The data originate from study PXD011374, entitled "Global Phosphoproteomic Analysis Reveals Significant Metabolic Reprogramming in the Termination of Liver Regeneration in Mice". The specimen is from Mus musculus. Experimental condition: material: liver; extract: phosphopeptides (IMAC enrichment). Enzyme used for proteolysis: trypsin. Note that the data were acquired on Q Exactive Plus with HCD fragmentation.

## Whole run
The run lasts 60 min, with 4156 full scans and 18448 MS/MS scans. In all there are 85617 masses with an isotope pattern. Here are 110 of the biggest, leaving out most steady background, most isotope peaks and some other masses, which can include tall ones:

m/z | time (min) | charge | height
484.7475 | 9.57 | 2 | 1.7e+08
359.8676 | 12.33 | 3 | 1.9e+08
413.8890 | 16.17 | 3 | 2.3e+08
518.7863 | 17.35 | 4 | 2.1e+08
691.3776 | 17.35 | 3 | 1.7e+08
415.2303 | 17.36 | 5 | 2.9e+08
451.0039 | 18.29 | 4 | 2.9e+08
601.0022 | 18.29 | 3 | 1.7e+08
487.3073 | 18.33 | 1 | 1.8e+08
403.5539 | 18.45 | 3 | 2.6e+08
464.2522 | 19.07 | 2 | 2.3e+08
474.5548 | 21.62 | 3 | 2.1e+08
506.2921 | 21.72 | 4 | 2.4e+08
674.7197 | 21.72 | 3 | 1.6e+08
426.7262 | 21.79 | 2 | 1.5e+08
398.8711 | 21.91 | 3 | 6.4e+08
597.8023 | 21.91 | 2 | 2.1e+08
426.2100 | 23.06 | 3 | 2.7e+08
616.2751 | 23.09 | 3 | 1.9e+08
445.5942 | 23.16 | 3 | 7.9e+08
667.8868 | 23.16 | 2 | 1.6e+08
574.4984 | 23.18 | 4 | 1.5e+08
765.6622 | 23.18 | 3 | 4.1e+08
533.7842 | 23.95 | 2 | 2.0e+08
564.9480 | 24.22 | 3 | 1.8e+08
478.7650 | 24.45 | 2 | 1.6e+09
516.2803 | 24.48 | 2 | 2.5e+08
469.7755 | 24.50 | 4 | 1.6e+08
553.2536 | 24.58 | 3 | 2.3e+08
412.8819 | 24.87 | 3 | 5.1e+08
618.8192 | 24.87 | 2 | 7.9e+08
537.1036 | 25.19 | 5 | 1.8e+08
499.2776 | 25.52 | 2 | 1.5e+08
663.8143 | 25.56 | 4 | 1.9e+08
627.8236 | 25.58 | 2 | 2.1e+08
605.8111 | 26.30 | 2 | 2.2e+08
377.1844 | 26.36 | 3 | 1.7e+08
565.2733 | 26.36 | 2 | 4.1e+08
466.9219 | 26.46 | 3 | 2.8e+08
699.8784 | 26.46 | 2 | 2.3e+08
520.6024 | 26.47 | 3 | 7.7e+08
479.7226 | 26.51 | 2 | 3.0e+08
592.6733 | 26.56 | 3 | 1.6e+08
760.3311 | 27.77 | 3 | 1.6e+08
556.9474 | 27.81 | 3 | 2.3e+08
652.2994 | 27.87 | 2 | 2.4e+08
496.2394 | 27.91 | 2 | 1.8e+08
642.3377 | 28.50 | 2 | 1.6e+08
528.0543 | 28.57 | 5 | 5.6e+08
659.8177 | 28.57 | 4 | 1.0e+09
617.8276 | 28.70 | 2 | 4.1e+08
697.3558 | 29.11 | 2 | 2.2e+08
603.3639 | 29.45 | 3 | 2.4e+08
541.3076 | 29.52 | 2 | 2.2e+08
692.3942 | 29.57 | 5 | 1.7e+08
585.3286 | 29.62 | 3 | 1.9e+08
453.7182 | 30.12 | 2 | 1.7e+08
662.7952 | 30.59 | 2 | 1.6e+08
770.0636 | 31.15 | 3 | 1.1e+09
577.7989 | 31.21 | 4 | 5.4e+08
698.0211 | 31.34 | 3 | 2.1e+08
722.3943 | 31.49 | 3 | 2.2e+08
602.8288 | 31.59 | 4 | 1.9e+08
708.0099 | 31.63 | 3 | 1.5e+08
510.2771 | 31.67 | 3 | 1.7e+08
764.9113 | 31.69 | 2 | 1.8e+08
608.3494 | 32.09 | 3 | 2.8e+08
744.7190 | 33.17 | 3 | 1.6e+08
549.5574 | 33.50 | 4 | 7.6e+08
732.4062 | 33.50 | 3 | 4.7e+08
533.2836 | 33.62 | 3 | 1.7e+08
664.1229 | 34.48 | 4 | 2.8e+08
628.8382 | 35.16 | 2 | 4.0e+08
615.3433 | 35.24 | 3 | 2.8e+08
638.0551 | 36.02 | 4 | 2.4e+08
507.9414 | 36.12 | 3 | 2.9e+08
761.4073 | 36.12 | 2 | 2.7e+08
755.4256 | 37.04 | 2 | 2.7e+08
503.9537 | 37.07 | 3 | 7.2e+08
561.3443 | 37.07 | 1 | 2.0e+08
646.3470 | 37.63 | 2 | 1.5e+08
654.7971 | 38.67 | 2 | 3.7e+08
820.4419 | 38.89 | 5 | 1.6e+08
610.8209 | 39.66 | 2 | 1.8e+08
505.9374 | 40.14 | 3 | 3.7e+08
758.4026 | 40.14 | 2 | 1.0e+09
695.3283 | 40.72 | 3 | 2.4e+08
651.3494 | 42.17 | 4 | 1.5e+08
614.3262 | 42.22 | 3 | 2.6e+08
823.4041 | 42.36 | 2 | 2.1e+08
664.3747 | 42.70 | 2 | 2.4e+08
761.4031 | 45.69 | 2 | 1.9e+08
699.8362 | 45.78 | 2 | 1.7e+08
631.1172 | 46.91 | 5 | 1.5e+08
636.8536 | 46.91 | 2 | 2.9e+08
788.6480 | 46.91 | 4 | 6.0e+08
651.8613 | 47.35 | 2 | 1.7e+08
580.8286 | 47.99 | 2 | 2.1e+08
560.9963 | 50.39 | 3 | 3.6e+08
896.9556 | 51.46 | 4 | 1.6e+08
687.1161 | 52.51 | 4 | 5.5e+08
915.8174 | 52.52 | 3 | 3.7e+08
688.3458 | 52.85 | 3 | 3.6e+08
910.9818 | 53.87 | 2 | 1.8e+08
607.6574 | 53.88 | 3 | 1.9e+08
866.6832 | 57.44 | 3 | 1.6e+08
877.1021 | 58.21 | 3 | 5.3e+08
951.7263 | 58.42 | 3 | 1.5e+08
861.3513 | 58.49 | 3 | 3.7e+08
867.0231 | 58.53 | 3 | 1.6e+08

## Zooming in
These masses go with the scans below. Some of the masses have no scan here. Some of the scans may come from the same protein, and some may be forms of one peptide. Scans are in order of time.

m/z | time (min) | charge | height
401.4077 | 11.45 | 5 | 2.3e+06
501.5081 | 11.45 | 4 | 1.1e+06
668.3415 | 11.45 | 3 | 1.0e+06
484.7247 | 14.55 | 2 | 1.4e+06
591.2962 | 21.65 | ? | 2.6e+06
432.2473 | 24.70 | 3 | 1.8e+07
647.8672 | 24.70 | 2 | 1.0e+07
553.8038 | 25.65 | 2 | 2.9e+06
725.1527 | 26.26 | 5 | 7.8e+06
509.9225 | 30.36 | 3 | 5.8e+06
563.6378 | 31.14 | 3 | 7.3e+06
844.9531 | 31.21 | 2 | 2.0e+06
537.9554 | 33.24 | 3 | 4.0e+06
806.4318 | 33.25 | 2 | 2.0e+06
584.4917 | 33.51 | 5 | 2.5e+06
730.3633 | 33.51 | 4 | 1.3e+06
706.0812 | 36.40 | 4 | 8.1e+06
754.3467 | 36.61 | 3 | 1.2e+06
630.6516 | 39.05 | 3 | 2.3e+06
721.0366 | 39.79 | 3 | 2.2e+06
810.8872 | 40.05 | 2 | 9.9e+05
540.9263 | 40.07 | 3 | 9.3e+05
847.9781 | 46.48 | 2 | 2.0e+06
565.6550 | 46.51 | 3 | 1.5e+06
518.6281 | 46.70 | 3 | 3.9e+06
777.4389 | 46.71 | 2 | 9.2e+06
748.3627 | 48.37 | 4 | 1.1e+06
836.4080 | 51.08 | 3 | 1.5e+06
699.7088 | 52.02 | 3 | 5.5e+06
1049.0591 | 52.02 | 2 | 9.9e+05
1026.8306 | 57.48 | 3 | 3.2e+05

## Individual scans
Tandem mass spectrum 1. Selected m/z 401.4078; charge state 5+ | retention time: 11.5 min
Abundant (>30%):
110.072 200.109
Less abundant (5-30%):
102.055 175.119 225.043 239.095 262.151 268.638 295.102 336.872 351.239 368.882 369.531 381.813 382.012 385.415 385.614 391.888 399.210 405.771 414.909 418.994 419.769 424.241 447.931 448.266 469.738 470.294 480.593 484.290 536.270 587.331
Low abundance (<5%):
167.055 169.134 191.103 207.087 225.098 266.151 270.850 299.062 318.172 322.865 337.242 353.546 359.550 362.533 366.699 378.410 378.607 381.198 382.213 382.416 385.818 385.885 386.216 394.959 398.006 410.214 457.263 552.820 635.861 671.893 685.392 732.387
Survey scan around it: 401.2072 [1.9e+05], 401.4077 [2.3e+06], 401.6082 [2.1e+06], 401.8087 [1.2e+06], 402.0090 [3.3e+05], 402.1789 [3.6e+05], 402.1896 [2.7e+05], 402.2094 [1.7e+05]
Interpretation: [TMT6plex]-K[TMT6plex]NHEHS[Phospho]PVHHSR
Conf.: 99%
From: USP6 N-terminal-like protein (Usp6nl, Q80XC3)
Peak assignments: 110.072: imm. H, 200.109: y3 2+, 399.210: y3, 262.151: y2, 419.769: b3 2+, 484.290: b4 2+, 351.239: b2 2+, 268.638: y4 2+, 382.012: p-H3PO4 5+ isotope, 536.270: y4, 175.119: y1, 381.813: p-H3PO4 5+, 587.331: b6-H3PO4 2+, 469.738: y8-H3PO4 2+, 102.055: imm. E, 368.882: b5 3+, 366.699: y6 2+, 382.213: p-H3PO4 5+ 2nd isotope, 398.006: p-NH3 5+, 685.392: b8-H3PO4 2+, 191.103: y3-H2O 2+, 552.820: b5 2+, 381.198: y3-H2O, 732.387: y6, 382.416: p-H3PO4 5+ 3rd isotope, 318.172: y5 2+, 207.087: internal HS-H2O, 225.098: internal HS, 635.861: b7-H3PO4 2+

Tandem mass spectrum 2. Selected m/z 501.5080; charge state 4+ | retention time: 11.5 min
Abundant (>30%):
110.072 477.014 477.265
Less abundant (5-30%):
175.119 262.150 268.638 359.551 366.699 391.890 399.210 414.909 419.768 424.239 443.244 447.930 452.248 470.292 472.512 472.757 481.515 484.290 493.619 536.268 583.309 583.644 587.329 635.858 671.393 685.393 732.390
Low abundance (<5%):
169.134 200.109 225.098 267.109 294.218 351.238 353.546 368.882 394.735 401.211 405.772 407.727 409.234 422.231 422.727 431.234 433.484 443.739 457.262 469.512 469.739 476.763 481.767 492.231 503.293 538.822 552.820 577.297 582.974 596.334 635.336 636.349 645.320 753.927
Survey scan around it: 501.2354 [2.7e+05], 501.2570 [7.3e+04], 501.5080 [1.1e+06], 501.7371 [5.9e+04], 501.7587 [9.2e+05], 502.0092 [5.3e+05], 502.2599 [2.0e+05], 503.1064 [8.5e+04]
Same neutral mass as scan 1, at another charge and at about the same time. Shared peaks include scan 1's y1, y2, y3, y3 2+, y4, y4 2+, y6 and y6 2+.
Interpretation: [TMT6plex]-K[TMT6plex]NHEHS[Phospho]PVHHSR
Conf.: 99%
From: USP6 N-terminal-like protein (Usp6nl, Q80XC3)
Peak assignments: 477.014: p-H3PO4 4+, 477.265: p-H3PO4 4+ isotope, 110.072: imm. H, 399.210: y3, 536.268: y4, 587.329: b6-H3PO4 2+, 484.290: b4 2+, 268.638: y4 2+, 175.119: y1, 732.390: y6, 262.150: y2, 366.699: y6 2+, 635.858: b7-H3PO4 2+, 685.393: b8-H3PO4 2+, 419.768: b3 2+, 200.109: y3 2+, 552.820: b5 2+, 469.739: y8-H3PO4 2+, 635.336: y5, 401.211: y7-H3PO4 2+, 753.927: b9-H3PO4 2+, 351.238: b2 2+, 225.098: internal HS, 294.218: b1 2+, 267.109: internal HE, 368.882: b5 3+

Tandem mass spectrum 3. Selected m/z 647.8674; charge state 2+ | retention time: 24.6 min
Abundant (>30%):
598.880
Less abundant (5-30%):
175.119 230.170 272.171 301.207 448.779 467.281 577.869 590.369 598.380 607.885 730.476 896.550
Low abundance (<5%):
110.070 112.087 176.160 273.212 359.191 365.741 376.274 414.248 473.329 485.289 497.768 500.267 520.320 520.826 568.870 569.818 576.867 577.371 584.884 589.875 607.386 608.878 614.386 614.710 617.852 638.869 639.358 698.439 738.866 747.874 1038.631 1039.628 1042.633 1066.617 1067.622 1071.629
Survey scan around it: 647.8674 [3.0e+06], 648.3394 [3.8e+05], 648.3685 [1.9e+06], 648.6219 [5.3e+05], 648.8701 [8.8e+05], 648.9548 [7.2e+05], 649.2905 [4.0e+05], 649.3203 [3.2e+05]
Interpretation: [TMT6plex]-APS[Phospho]PTK[TMT6plex]R
Conf.: 90%
From: RNA-binding protein with serine-rich domain 1 (Rnps1, Q99M28)
Peak assignments: 598.880: p-H3PO4 2+, 301.207: b1, 467.281: b3-H3PO4, 230.170: whole tag, 448.779: y6-H3PO4 2+, 730.476: y4, 896.550: y6-H3PO4, 175.119: y1, 273.212: a1, 639.358: p-NH3 2+, 497.768: y6 2+, 365.741: y4 2+, 112.087: imm. R-NH3, 638.869: p-H2O 2+

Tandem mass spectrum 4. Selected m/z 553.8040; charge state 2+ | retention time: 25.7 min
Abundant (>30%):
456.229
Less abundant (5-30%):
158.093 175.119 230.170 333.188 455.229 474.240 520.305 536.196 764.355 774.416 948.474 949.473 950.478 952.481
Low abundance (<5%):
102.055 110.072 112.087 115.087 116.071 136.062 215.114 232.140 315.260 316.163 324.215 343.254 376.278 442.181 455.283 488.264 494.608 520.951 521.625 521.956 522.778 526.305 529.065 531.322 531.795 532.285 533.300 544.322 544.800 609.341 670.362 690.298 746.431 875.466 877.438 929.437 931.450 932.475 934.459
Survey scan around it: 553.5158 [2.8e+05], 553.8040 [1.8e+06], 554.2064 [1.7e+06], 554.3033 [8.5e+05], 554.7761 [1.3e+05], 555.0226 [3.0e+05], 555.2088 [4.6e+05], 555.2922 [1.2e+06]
Interpretation: [TMT6plex]-IGGSTETGR
Conf.: 99%
From: Dolichyl-diphosphooligosaccharide--protein glycosyltransferase subunit STT3A (Stt3a, P46978)
Peak assignments: 230.170: whole tag, 764.355: y8, 175.119: y1, 333.188: y3, 774.416: b6, 158.093: y1-NH3, 315.260: a1, 343.254: b1, 112.087: imm. R-NH3, 544.800: p-H2O 2+, 316.163: y3-NH3, 102.055: imm. E, 544.322: b4, 875.466: b7, 215.114: y2-NH3, 690.298: y7-NH3, 232.140: y2

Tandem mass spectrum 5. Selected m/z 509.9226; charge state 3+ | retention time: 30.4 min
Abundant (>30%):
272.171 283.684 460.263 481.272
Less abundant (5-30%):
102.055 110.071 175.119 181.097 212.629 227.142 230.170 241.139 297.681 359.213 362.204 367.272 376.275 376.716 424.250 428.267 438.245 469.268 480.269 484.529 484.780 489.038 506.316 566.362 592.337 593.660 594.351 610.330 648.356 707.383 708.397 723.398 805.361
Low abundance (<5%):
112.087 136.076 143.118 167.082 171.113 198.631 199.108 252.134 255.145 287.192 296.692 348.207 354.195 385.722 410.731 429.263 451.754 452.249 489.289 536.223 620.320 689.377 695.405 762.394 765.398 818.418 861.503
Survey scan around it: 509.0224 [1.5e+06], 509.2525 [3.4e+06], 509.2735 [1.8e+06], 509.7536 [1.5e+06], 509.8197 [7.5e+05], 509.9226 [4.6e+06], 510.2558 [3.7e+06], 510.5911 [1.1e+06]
Interpretation: [TMT6plex]-GHGLEPTAPS[Phospho]PR
Conf.: 98%
From: Proline-rich protein 12 (Prr12, E9PYL2)
Peak assignments: 272.171: y2, 481.272: b3, 707.383: y7-H3PO4, 241.139: b3 2+, 438.245: y4-H3PO4, 175.119: y1, 230.170: whole tag, 594.351: b4, 723.398: b5, 362.204: b5 2+, 212.629: b2 2+, 610.330: y6-H3PO4, 424.250: b2, 566.362: a4, 297.681: b4 2+, 181.097: internal PT-H2O, 110.071: imm. H, 805.361: y7, 102.055: imm. E, 452.249: b7-H2O 2+, 171.113: internal GL, 354.195: y7-H3PO4 2+, 695.405: a5, 410.731: b6 2+, 143.118: internal GL-CO, 199.108: internal PT, 112.087: imm. R-NH3, 536.223: y4, 287.192: b1, 255.145: y2-NH3

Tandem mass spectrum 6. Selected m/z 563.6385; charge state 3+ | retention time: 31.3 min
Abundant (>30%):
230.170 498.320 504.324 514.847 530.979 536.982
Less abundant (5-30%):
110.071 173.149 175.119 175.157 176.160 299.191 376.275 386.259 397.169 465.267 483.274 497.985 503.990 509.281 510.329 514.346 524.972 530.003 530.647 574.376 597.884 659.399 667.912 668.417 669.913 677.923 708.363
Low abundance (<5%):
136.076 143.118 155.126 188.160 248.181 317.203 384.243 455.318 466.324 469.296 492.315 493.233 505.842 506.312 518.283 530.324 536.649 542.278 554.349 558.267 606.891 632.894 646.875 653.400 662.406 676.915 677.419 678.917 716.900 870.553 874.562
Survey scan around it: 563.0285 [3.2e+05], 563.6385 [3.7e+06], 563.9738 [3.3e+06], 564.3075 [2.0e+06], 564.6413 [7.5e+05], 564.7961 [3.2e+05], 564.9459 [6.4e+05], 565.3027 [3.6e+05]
Interpretation: [TMT6plex]-S[Phospho]PS[Phospho]PK[TMT6plex]PTK[TMT6plex]
Conf.: 99%
From: RNA-binding protein with serine-rich domain 1 (Rnps1, Q99M28)
Peak assignments: 514.847: y5 2+, 530.979: p-H3PO4 3+, 230.170: whole tag, 574.376: y3, 397.169: b1, 597.884: y7-H3PO4 2+, 376.275: y1, 509.281: b5-H3PO4 2+, 558.267: b5 2+, 646.875: y7 2+, 505.842: y5-H2O 2+, 466.324: y4 2+

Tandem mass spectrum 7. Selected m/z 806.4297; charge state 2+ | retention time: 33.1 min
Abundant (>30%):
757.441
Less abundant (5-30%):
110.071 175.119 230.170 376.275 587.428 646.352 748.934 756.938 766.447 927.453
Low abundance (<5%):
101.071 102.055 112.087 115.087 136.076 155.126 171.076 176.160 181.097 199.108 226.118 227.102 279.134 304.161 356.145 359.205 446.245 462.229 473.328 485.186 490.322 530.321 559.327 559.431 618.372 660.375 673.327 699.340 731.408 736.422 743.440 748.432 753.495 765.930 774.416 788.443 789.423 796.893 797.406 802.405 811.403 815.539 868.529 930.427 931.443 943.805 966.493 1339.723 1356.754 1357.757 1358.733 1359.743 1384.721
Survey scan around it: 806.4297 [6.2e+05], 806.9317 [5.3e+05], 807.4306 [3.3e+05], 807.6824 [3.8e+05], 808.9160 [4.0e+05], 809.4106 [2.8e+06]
Interpretation: [TMT6plex]-K[TMT6plex]PS[Phospho]DASAIER
Conf.: 99%
From: USP6 N-terminal-like protein (Usp6nl, Q80XC3)
Peak assignments: 757.441: p-H3PO4 2+, 230.170: whole tag, 587.428: b1, 175.119: y1, 927.453: y9-H3PO4, 646.352: y6, 868.529: b4-H3PO4, 559.431: a1, 304.161: y2, 112.087: imm. R-NH3, 102.055: imm. E, 753.495: b3-H3PO4

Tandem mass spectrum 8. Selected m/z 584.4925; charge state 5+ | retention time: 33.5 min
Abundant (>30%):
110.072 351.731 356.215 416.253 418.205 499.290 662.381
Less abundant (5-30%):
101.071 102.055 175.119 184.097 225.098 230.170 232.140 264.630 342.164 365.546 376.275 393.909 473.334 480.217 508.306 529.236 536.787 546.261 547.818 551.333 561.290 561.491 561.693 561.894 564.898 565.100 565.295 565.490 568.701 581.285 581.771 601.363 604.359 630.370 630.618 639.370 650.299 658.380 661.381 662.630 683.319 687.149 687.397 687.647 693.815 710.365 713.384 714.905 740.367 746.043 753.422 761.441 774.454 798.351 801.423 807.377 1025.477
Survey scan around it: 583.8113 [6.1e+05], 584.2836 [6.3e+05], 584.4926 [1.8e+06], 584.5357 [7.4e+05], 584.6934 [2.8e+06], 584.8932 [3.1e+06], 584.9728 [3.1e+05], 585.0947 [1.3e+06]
Interpretation: [TMT6plex]-K[TMT6plex]DEPS[Phospho]PLNLSHHNLDHQGEGR
Conf.: 99%
From: Ataxin-1-like (Atxn1l, P0C7T6)
Peak assignments: 110.072: imm. H, 499.290: b5-H3PO4 2+, 418.205: y4, 416.253: b3 2+, 351.731: b2 2+, 230.170: whole tag, 546.261: y5, 565.295: p-H3PO4 5+ 2nd isotope, 581.771: y10 2+, 565.100: p-H3PO4 5+ isotope, 564.898: p-H3PO4 5+, 232.140: y2, 661.381: b8-H3PO4 2+, 683.319: y6, 604.359: b7-H3PO4 2+, 342.164: y6 2+, 807.377: y14 2+, 650.299: y11 2+, 693.815: y12 2+, 710.365: b8 2+, 529.236: y5-NH3, 175.119: y1, 1025.477: y9, 101.071: imm. Q, 480.217: internal HNLD, 746.043: b15 3+, 798.351: y7, 225.098: internal SH, 547.818: b6-H3PO4 2+, 102.055: imm. E, 761.441: b10-H3PO4 2+, 801.423: b10-H2O 2+, 264.630: y5-H2O 2+

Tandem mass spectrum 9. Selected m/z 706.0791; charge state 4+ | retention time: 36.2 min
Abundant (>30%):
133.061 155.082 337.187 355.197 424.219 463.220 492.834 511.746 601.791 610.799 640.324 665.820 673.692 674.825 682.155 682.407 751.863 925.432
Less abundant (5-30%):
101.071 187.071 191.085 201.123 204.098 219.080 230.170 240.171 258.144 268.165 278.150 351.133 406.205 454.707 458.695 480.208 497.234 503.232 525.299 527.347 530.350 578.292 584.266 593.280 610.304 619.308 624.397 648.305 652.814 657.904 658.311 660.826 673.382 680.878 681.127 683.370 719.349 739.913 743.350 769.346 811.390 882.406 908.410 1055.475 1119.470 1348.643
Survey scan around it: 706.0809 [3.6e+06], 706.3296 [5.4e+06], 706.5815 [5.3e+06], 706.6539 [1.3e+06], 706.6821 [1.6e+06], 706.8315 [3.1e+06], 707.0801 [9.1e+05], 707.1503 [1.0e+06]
Interpretation: no reliable match

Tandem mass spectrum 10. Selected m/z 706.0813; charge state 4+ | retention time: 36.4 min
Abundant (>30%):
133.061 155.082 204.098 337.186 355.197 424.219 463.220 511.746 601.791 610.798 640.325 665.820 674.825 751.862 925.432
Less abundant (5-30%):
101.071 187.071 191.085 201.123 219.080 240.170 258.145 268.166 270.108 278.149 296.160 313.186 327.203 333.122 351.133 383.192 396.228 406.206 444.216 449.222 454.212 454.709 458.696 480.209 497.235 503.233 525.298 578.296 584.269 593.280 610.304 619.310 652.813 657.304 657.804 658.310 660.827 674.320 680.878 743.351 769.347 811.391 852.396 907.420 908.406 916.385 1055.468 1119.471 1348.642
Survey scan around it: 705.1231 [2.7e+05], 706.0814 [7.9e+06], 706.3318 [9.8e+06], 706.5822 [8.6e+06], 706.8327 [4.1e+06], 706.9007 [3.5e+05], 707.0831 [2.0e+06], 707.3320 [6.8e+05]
Interpretation: unidentified

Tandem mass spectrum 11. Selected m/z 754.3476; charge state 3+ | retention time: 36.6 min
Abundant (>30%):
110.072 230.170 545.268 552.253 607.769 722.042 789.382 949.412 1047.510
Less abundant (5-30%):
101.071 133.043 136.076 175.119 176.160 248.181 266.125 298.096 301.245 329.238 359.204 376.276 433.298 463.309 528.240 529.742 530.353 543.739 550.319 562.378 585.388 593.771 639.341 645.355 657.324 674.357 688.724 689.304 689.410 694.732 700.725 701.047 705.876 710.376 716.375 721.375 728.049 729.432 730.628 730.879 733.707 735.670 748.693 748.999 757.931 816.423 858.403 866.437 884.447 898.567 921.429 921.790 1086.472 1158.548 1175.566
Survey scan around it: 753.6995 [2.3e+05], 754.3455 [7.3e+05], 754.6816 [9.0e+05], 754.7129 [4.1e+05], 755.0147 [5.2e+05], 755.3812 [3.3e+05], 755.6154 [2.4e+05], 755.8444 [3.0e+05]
Interpretation: [TMT6plex]-VTEDDC[Carbamidomethyl]HQYEPIPGSER
Conf.: 99%
From: Complement component C8 alpha chain (C8a, Q8K182)
Peak assignments: 110.072: imm. H, 230.170: whole tag, 607.769: b8 2+, 545.268: y5, 789.382: b5, 1047.510: y9, 949.412: b6, 175.119: y1, 884.447: y8, 543.739: b7 2+, 674.357: b4, 1175.566: y10, 528.240: y5-NH3, 101.071: imm. Q, 1086.472: b7, 298.096: internal C[Carbamidomethyl]H, 866.437: y8-H2O, 689.304: b9 2+, 329.238: b1, 1158.548: y10-NH3, 301.245: a1, 133.043: imm. C(cam), 266.125: internal HQ, 136.076: imm. Y

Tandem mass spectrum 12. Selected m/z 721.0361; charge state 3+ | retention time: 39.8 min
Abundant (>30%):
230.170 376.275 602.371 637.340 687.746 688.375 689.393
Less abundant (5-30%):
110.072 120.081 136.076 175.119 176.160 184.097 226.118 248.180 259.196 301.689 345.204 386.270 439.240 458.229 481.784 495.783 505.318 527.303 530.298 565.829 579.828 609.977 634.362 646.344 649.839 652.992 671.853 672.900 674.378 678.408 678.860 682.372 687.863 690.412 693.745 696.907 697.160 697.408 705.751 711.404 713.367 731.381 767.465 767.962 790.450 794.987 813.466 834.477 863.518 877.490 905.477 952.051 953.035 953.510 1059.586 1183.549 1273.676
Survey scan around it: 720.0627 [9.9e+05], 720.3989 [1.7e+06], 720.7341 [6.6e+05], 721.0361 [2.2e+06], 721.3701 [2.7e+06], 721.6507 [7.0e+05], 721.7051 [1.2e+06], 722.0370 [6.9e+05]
Interpretation: [TMT6plex]-RPYGSSLS[Phospho]VDTSPEK[TMT6plex]
Conf.: 60%
Other contenders: [TMT6plex]-RPYGS[Phospho]SLSVDTSPEK[TMT6plex] (confidence 35%)
From: USP6 N-terminal-like protein (Usp6nl, Q80XC3)
Peak assignments for the leading candidate: 688.375: p-H3PO4 3+, 602.371: y3, 230.170: whole tag, 637.340: b10-H3PO4 2+, 376.275: y1, 301.689: y3 2+, 505.318: y2, 731.381: b12-H3PO4 2+, 579.828: b9-H3PO4 2+, 905.477: y6, 687.863: b11-H3PO4 2+, 1059.586: b8-H3PO4, 136.076: imm. Y, 386.270: b1, 495.783: b7 2+, 345.204: y4 2+, 1273.676: b10-H3PO4, 439.240: b6 2+

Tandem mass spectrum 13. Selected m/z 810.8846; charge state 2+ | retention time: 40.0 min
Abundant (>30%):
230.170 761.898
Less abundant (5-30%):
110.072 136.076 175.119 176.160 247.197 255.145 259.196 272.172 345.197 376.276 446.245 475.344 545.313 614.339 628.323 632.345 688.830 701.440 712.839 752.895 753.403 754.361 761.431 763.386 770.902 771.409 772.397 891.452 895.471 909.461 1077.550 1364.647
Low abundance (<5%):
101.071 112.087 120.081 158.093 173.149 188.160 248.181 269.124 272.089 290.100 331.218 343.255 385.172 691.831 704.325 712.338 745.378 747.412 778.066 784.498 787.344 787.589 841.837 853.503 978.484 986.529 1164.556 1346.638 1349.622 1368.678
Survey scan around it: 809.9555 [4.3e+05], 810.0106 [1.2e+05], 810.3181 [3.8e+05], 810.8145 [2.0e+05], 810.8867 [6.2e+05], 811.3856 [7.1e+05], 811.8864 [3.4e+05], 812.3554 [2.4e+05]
Interpretation: [TMT6plex]-TDVSPPS[Phospho]PQMPR
Conf.: 90%
Other contenders: [TMT6plex]-TDVS[Phospho]PPSPQMPR (confidence 10%)
From: Calmodulin-regulated spectrin-associated protein 1 (Camsap1, A2AHC3)
Peak assignments for the leading candidate: 761.898: p-H3PO4 2+, 230.170: whole tag, 628.323: y5, 446.245: b2, 632.345: b4, 272.172: y2, 175.119: y1, 895.471: b7-H3PO4, 545.313: b3, 614.339: b4-H2O, 1077.550: y10-H3PO4, 891.452: y8-H3PO4, 255.145: y2-NH3, 978.484: y9-H3PO4, 331.218: b1, 112.087: imm. R-NH3, 101.071: imm. Q, 158.093: y1-NH3

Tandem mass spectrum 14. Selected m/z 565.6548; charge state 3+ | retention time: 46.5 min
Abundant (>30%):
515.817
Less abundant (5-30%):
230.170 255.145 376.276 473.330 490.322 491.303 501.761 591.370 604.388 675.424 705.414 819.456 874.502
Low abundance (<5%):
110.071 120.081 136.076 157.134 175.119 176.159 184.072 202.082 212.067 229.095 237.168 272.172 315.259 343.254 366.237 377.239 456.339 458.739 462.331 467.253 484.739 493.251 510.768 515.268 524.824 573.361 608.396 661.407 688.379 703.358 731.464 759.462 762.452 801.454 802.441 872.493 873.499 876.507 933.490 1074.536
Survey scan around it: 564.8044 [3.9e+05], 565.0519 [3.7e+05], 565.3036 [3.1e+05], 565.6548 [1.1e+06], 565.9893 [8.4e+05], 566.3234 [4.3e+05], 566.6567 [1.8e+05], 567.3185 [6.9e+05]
Interpretation: [TMT6plex]-FLTNNNSAIDK[TMT6plex]
Conf.: 99%
From: Cytochrome P450 1A2 (Cyp1a2, P00186)
Peak assignments: 491.303: y2, 376.276: y1, 604.388: y3, 230.170: whole tag, 490.322: b2, 705.414: b4, 675.424: y4, 819.456: b5, 591.370: b3, 377.239: b1, 762.452: y5, 876.507: y6, 184.072: internal NS-H2O, 573.361: b3-H2O, 933.490: b6, 1074.536: b8-NH3, 120.081: imm. F, 202.082: internal NS, 229.095: internal NN, 462.331: a2

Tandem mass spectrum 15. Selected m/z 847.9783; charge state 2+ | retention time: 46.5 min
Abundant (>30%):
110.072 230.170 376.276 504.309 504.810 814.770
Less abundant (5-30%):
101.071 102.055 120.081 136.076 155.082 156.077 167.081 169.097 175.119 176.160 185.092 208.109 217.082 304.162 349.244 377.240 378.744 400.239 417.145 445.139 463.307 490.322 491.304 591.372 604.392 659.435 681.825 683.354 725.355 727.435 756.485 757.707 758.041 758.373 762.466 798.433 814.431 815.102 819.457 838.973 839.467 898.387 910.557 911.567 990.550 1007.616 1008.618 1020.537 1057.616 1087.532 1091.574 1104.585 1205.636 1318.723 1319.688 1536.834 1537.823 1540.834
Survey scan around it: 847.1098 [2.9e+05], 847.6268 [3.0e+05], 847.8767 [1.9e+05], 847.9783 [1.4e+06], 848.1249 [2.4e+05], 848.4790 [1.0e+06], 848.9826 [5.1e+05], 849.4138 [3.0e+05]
Same neutral mass as scan 14, in a different charge state and at about the same time. Shared peaks include scan 14's b1, b2, b3, b5, y1, y2, y3 and y5.
Interpretation: [TMT6plex]-FLTNNNSAIDK[TMT6plex]
Conf.: 99%
From: Cytochrome P450 1A2 (Cyp1a2, P00186)
Peak assignments: 230.170: whole tag, 376.276: y1, 839.467: p-NH3 2+, 377.240: b1, 1319.688: b10, 491.304: y2, 490.322: b2, 120.081: imm. F, 1205.636: y9, 838.973: p-H2O 2+, 591.372: b3, 604.392: y3, 1318.723: y10, 819.457: b5, 762.466: y5, 349.244: a1, 1104.585: y8, 1091.574: b8, 1020.537: b7, 990.550: y7

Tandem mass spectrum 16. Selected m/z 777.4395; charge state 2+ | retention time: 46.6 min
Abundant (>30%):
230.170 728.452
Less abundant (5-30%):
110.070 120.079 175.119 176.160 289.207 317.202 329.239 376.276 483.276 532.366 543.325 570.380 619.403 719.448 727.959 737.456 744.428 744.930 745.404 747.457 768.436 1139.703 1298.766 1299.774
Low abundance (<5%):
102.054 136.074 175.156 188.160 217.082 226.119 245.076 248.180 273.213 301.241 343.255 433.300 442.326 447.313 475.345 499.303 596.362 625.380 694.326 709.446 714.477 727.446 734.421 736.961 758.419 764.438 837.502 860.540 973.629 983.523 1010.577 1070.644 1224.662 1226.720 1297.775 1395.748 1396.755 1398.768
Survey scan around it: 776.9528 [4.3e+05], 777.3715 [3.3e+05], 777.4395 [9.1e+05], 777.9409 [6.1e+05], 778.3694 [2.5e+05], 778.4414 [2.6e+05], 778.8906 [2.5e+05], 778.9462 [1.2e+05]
Interpretation: [TMT6plex]-SPS[Phospho]LLQSGVK[TMT6plex]
Conf.: 98%
From: Myb-binding protein 1A (Mybbp1a, Q7TPV4)
Peak assignments: 728.452: p-H3PO4 2+, 230.170: whole tag, 317.202: b1, 376.276: y1, 1139.703: y9-H3PO4, 619.403: y4, 483.276: b3-H3PO4, 289.207: a1, 768.436: p-H2O 2+, 747.457: y5, 532.366: y3, 596.362: b4-H3PO4, 973.629: y7, 860.540: y6, 475.345: y2, 709.446: b5-H3PO4, 837.502: b6-H3PO4

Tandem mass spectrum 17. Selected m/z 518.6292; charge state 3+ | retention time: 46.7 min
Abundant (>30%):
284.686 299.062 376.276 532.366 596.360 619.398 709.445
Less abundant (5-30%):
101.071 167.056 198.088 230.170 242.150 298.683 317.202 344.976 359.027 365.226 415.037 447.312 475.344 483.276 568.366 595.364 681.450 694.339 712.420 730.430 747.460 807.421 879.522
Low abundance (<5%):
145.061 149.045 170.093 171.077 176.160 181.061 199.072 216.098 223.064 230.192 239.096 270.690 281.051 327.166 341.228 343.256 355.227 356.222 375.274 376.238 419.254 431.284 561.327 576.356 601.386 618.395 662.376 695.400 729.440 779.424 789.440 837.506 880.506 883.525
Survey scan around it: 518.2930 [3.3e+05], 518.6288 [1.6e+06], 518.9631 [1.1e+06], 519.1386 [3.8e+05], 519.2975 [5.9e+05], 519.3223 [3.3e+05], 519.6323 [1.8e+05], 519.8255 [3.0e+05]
Same neutral mass as scan 16, in a different charge state and at about the same time. Shared peaks include that scan's b1, y1, y2, y3, y4 and y5.
Interpretation: [TMT6plex]-SPS[Phospho]LLQSGVK[TMT6plex]
Conf.: 98%
From: Myb-binding protein 1A (Mybbp1a, Q7TPV4)
Peak assignments: 596.360: b4-H3PO4, 376.276: y1, 619.398: y4, 532.366: y3, 709.445: b5-H3PO4, 101.071: imm. Q, 230.170: whole tag, 317.202: b1, 475.344: y2, 483.276: b3-H3PO4, 365.226: y5-H2O 2+, 730.430: y5-NH3, 747.460: y5, 198.088: internal QS-H2O, 807.421: b5, 242.150: internal LQ, 694.339: b4, 837.506: b6-H3PO4, 779.424: a5, 601.386: y4-H2O, 216.098: internal QS, 145.061: internal SG, 729.440: y5-H2O

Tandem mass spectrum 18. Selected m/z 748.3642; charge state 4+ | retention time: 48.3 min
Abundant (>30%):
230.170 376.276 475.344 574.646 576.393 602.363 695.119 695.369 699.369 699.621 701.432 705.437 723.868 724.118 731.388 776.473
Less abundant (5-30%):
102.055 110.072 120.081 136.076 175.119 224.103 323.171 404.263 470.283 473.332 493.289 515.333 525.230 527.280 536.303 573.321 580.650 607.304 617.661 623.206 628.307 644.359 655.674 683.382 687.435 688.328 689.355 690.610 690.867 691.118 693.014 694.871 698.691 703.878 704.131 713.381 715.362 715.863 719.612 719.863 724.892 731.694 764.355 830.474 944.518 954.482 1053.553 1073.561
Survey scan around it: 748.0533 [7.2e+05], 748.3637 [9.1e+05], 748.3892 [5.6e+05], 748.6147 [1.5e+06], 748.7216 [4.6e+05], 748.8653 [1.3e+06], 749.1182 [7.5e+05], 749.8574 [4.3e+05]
Interpretation: [TMT6plex]-LQRPK[TMT6plex]EES[Phospho]S[Phospho]EDENEVSNILR
Conf.: 90%
From: OTU domain-containing protein 4 (Otud4, B2RRE7)
Peak assignments: 602.363: y5, 701.432: y6, 230.170: whole tag, 724.118: p-H3PO4 4+ isotope, 723.868: p-H3PO4 4+, 175.119: y1, 830.474: y7, 944.518: y8, 102.055: imm. E, 515.333: y4, 1073.561: y9, 404.263: b6 3+

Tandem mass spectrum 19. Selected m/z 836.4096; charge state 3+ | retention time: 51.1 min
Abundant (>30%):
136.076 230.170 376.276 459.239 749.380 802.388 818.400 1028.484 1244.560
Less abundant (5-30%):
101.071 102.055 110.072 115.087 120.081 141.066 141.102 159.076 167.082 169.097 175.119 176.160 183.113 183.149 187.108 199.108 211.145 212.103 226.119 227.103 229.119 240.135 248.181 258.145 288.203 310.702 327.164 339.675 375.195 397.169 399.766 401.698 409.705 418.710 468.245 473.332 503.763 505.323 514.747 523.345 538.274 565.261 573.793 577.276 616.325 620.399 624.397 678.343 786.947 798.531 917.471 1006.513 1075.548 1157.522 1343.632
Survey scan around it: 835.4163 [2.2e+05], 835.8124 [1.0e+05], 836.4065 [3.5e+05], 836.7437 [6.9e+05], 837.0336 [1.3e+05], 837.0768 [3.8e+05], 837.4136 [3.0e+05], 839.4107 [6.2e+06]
Interpretation: [TMT6plex]-S[Phospho]PALASVASAVSEPEPQC[Carbamidomethyl]ELR
Conf.: 99%
From: Family with sequence similarity 8, member A1 (Fam8a1, Q3URQ4)
Peak assignments: 1028.484: y8, 230.170: whole tag, 802.388: y6, 818.400: b6-H2O, 1244.560: y10, 749.380: b5, 678.343: b4, 175.119: y1, 102.055: imm. E, 240.135: internal ASV-H2O, 917.471: b7-H2O, 401.698: y6 2+, 397.169: b1, 565.261: b3, 101.071: imm. Q, 1075.548: b9-H2O, 1006.513: b8, 288.203: y2, 1157.522: y9, 1343.632: y11, 514.747: y8 2+, 258.145: internal ASV, 577.276: y4

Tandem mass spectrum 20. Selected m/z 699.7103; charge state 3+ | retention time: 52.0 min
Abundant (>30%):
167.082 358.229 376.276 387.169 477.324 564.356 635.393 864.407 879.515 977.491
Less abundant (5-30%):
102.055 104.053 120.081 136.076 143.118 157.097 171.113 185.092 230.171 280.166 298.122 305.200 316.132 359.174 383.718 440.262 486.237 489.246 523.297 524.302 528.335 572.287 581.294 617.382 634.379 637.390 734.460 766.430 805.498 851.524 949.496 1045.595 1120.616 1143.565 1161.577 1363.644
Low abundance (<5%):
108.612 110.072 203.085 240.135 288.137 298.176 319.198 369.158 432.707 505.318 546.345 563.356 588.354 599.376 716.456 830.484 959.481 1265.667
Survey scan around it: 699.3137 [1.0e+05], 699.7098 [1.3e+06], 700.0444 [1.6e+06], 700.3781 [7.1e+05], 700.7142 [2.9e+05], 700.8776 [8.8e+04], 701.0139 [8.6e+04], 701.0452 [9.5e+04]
Interpretation: [TMT6plex]-QPS[Phospho]IELPSMAVASTK[TMT6plex]
Conf.: 99%
From: Lymphocyte-specific protein 1 (Lsp1, P19973)
Peak assignments: 635.393: y4, 564.356: y3, 977.491: b6, 376.276: y1, 879.515: b6-H3PO4, 477.324: y2, 864.407: b5, 358.229: b1, 167.082: internal PS-H2O, 387.169: internal PSMA, 734.460: y5, 766.430: b5-H3PO4, 104.053: imm. M, 298.122: internal PSM-H2O, 185.092: internal PS, 230.171: whole tag, 316.132: internal PSM, 1143.565: b8-H2O, 805.498: y6, 637.390: b4-H3PO4, 157.097: internal PS-CO, 143.118: internal AV-CO, 617.382: y4-H2O, 171.113: internal AV, 524.302: b3-H3PO4, 949.496: a6, 102.055: imm. E, 280.166: internal LPS-H2O, 486.237: internal PSMAV, 1363.644: b10, 1161.577: b8, 1120.616: y9, 546.345: y3-H2O, 959.481: b6-H2O, 716.456: y5-H2O, 1265.667: b10-H3PO4, 203.085: internal MA, 298.176: internal LPS

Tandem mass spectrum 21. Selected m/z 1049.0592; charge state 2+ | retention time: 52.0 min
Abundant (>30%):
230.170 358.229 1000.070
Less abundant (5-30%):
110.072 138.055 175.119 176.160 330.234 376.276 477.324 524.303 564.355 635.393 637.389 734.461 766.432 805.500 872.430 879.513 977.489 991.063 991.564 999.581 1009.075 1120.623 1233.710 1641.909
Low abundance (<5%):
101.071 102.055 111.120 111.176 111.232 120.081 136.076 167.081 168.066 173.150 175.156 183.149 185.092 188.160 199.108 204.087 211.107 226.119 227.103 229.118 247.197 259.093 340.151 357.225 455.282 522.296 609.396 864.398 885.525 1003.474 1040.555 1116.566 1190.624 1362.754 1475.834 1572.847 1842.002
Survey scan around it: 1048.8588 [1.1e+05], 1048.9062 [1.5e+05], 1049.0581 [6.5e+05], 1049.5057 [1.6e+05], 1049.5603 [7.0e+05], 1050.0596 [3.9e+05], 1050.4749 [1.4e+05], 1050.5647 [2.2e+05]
The same neutral mass as scan 20, in a different charge state and at about the same time. Shared peaks include that scan's b6, y1, y2, y3, y4, y5, y6 and y9.
Interpretation: [TMT6plex]-QPS[Phospho]IELPSMAVASTK[TMT6plex]
Conf.: 99%
From: Lymphocyte-specific protein 1 (Lsp1, P19973)
Peak assignments: 358.229: b1, 1000.070: p-H3PO4 2+, 230.170: whole tag, 1120.623: y9, 330.234: a1, 376.276: y1, 1641.909: y14-H3PO4, 564.355: y3, 524.303: b3-H3PO4, 635.393: y4, 879.513: b6-H3PO4, 766.432: b5-H3PO4, 637.389: b4-H3PO4, 477.324: y2, 977.489: b6, 805.500: y6, 1233.710: y10, 734.461: y5, 1362.754: y11, 102.055: imm. E, 1475.834: y12, 167.081: internal PS-H2O, 185.092: internal PS, 455.282: b2, 101.071: imm. Q

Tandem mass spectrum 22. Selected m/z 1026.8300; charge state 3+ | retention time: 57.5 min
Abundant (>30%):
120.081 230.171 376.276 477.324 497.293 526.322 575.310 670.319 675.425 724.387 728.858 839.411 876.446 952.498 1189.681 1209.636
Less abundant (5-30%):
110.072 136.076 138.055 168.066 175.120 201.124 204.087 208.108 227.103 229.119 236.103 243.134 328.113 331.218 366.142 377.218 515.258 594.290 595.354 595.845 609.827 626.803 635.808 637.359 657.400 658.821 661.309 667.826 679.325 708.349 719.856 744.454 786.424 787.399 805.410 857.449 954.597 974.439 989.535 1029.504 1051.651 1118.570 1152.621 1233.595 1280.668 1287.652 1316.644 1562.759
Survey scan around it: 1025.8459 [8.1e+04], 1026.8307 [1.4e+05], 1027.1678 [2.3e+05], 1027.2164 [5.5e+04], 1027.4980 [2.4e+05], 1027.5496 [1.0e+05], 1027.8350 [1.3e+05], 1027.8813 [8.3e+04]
Interpretation: [TMT6plex]-TPS[Phospho]PLALEDTVELSS[Phospho]PPLS[Phospho]PTTK[TMT6plex]
Conf.: 70%
Other contenders: [TMT6plex]-TPS[Phospho]PLALEDTVELS[Phospho]SPPLS[Phospho]PTTK[TMT6plex] (confidence 20%); [TMT6plex]-TPS[Phospho]PLALEDT[Phospho]VELSSPPLS[Phospho]PTTK[TMT6plex] (confidence 10%)
From: Lymphocyte-specific protein 1 (Lsp1, P19973)
Peak assignments for the leading candidate: 575.310: y8 2+, 675.425: y4, 526.322: y8-H3PO4 2+, 376.276: y1, 230.171: whole tag, 876.446: b6, 497.293: b3-H3PO4, 477.324: y2, 989.535: b7, 787.399: b5-H2O, 744.454: y5-H3PO4, 331.218: b1, 805.410: b5, 229.119: internal VE, 1316.644: b10-H2O, 609.827: y9-H3PO4 2+, 243.134: internal LE, 1118.570: b8, 1233.595: b9, 1562.759: b12, 201.124: internal TV

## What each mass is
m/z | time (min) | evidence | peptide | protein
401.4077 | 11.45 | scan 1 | [TMT6plex]-K[TMT6plex]NHEHS[Phospho]PVHHSR | Usp6nl
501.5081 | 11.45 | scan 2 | [TMT6plex]-K[TMT6plex]NHEHS[Phospho]PVHHSR | Usp6nl
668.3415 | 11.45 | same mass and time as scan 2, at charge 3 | [TMT6plex]-K[TMT6plex]NHEHS[Phospho]PVHHSR | Usp6nl
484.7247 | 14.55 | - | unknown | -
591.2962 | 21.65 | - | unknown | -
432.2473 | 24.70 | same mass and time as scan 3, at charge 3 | [TMT6plex]-APS[Phospho]PTK[TMT6plex]R | Rnps1
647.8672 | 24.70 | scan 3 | [TMT6plex]-APS[Phospho]PTK[TMT6plex]R | Rnps1
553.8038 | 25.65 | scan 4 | [TMT6plex]-IGGSTETGR | Stt3a
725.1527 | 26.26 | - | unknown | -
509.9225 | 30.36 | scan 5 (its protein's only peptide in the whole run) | [TMT6plex]-GHGLEPTAPS[Phospho]PR | Prr12 (rests on one peptide)
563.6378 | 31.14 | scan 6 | [TMT6plex]-S[Phospho]PS[Phospho]PK[TMT6plex]PTK[TMT6plex] | Rnps1
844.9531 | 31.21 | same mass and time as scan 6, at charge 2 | [TMT6plex]-S[Phospho]PS[Phospho]PK[TMT6plex]PTK[TMT6plex] | Rnps1
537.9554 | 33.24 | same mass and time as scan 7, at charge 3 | [TMT6plex]-K[TMT6plex]PS[Phospho]DASAIER | Usp6nl
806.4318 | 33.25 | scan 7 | [TMT6plex]-K[TMT6plex]PS[Phospho]DASAIER | Usp6nl
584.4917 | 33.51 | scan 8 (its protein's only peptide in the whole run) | [TMT6plex]-K[TMT6plex]DEPS[Phospho]PLNLSHHNLDHQGEGR | Atxn1l (rests on one peptide)
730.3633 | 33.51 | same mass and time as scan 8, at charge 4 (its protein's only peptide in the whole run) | [TMT6plex]-K[TMT6plex]DEPS[Phospho]PLNLSHHNLDHQGEGR | Atxn1l (rests on one peptide)
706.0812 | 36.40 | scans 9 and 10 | unknown | -
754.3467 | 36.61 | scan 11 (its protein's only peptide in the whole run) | [TMT6plex]-VTEDDC[Carbamidomethyl]HQYEPIPGSER | C8a (rests on one peptide)
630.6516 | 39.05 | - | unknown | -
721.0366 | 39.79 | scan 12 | [TMT6plex]-RPYGSSLS[Phospho]VDTSPEK[TMT6plex] (site uncertain) | Usp6nl
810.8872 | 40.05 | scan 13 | [TMT6plex]-TDVSPPS[Phospho]PQMPR (site uncertain) | Camsap1
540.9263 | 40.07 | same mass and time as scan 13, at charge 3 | [TMT6plex]-TDVSPPS[Phospho]PQMPR (site uncertain) | Camsap1
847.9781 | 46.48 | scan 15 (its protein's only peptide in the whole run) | [TMT6plex]-FLTNNNSAIDK[TMT6plex] | Cyp1a2 (rests on one peptide)
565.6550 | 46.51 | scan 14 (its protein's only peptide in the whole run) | [TMT6plex]-FLTNNNSAIDK[TMT6plex] | Cyp1a2 (rests on one peptide)
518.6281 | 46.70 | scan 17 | [TMT6plex]-SPS[Phospho]LLQSGVK[TMT6plex] | Mybbp1a
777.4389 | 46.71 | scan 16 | [TMT6plex]-SPS[Phospho]LLQSGVK[TMT6plex] | Mybbp1a
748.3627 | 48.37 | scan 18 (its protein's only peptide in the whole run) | [TMT6plex]-LQRPK[TMT6plex]EES[Phospho]S[Phospho]EDENEVSNILR | Otud4 (rests on one peptide)
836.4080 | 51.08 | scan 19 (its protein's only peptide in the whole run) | [TMT6plex]-S[Phospho]PALASVASAVSEPEPQC[Carbamidomethyl]ELR | Fam8a1 (rests on one peptide)
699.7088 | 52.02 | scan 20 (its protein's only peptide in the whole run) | [TMT6plex]-QPS[Phospho]IELPSMAVASTK[TMT6plex] | Lsp1 (rests on one peptide)
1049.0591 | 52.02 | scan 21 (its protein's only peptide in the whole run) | [TMT6plex]-QPS[Phospho]IELPSMAVASTK[TMT6plex] | Lsp1 (rests on one peptide)
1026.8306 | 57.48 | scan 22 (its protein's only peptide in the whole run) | [TMT6plex]-TPS[Phospho]PLALEDTVELSS[Phospho]PPLS[Phospho]PTTK[TMT6plex] (site uncertain) | Lsp1 (rests on one peptide)

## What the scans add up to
- Scans 1, 2, 7 and 12: 3 peptides of USP6 N-terminal-like protein (Usp6nl, Q80XC3). These scans cover residues 408-419, 487-496 and 658-672 of its 819 residues.
- Scans 3 and 6: 2 peptides of RNA-binding protein with serine-rich domain 1 (Rnps1, Q99M28). These scans cover residues 25-31 and 155-162 of its 305 residues.
- Scans 20, 21 and 22: 2 peptides of Lymphocyte-specific protein 1 (Lsp1, P19973). These scans cover residues 166-188 and 241-255 of its 330 residues.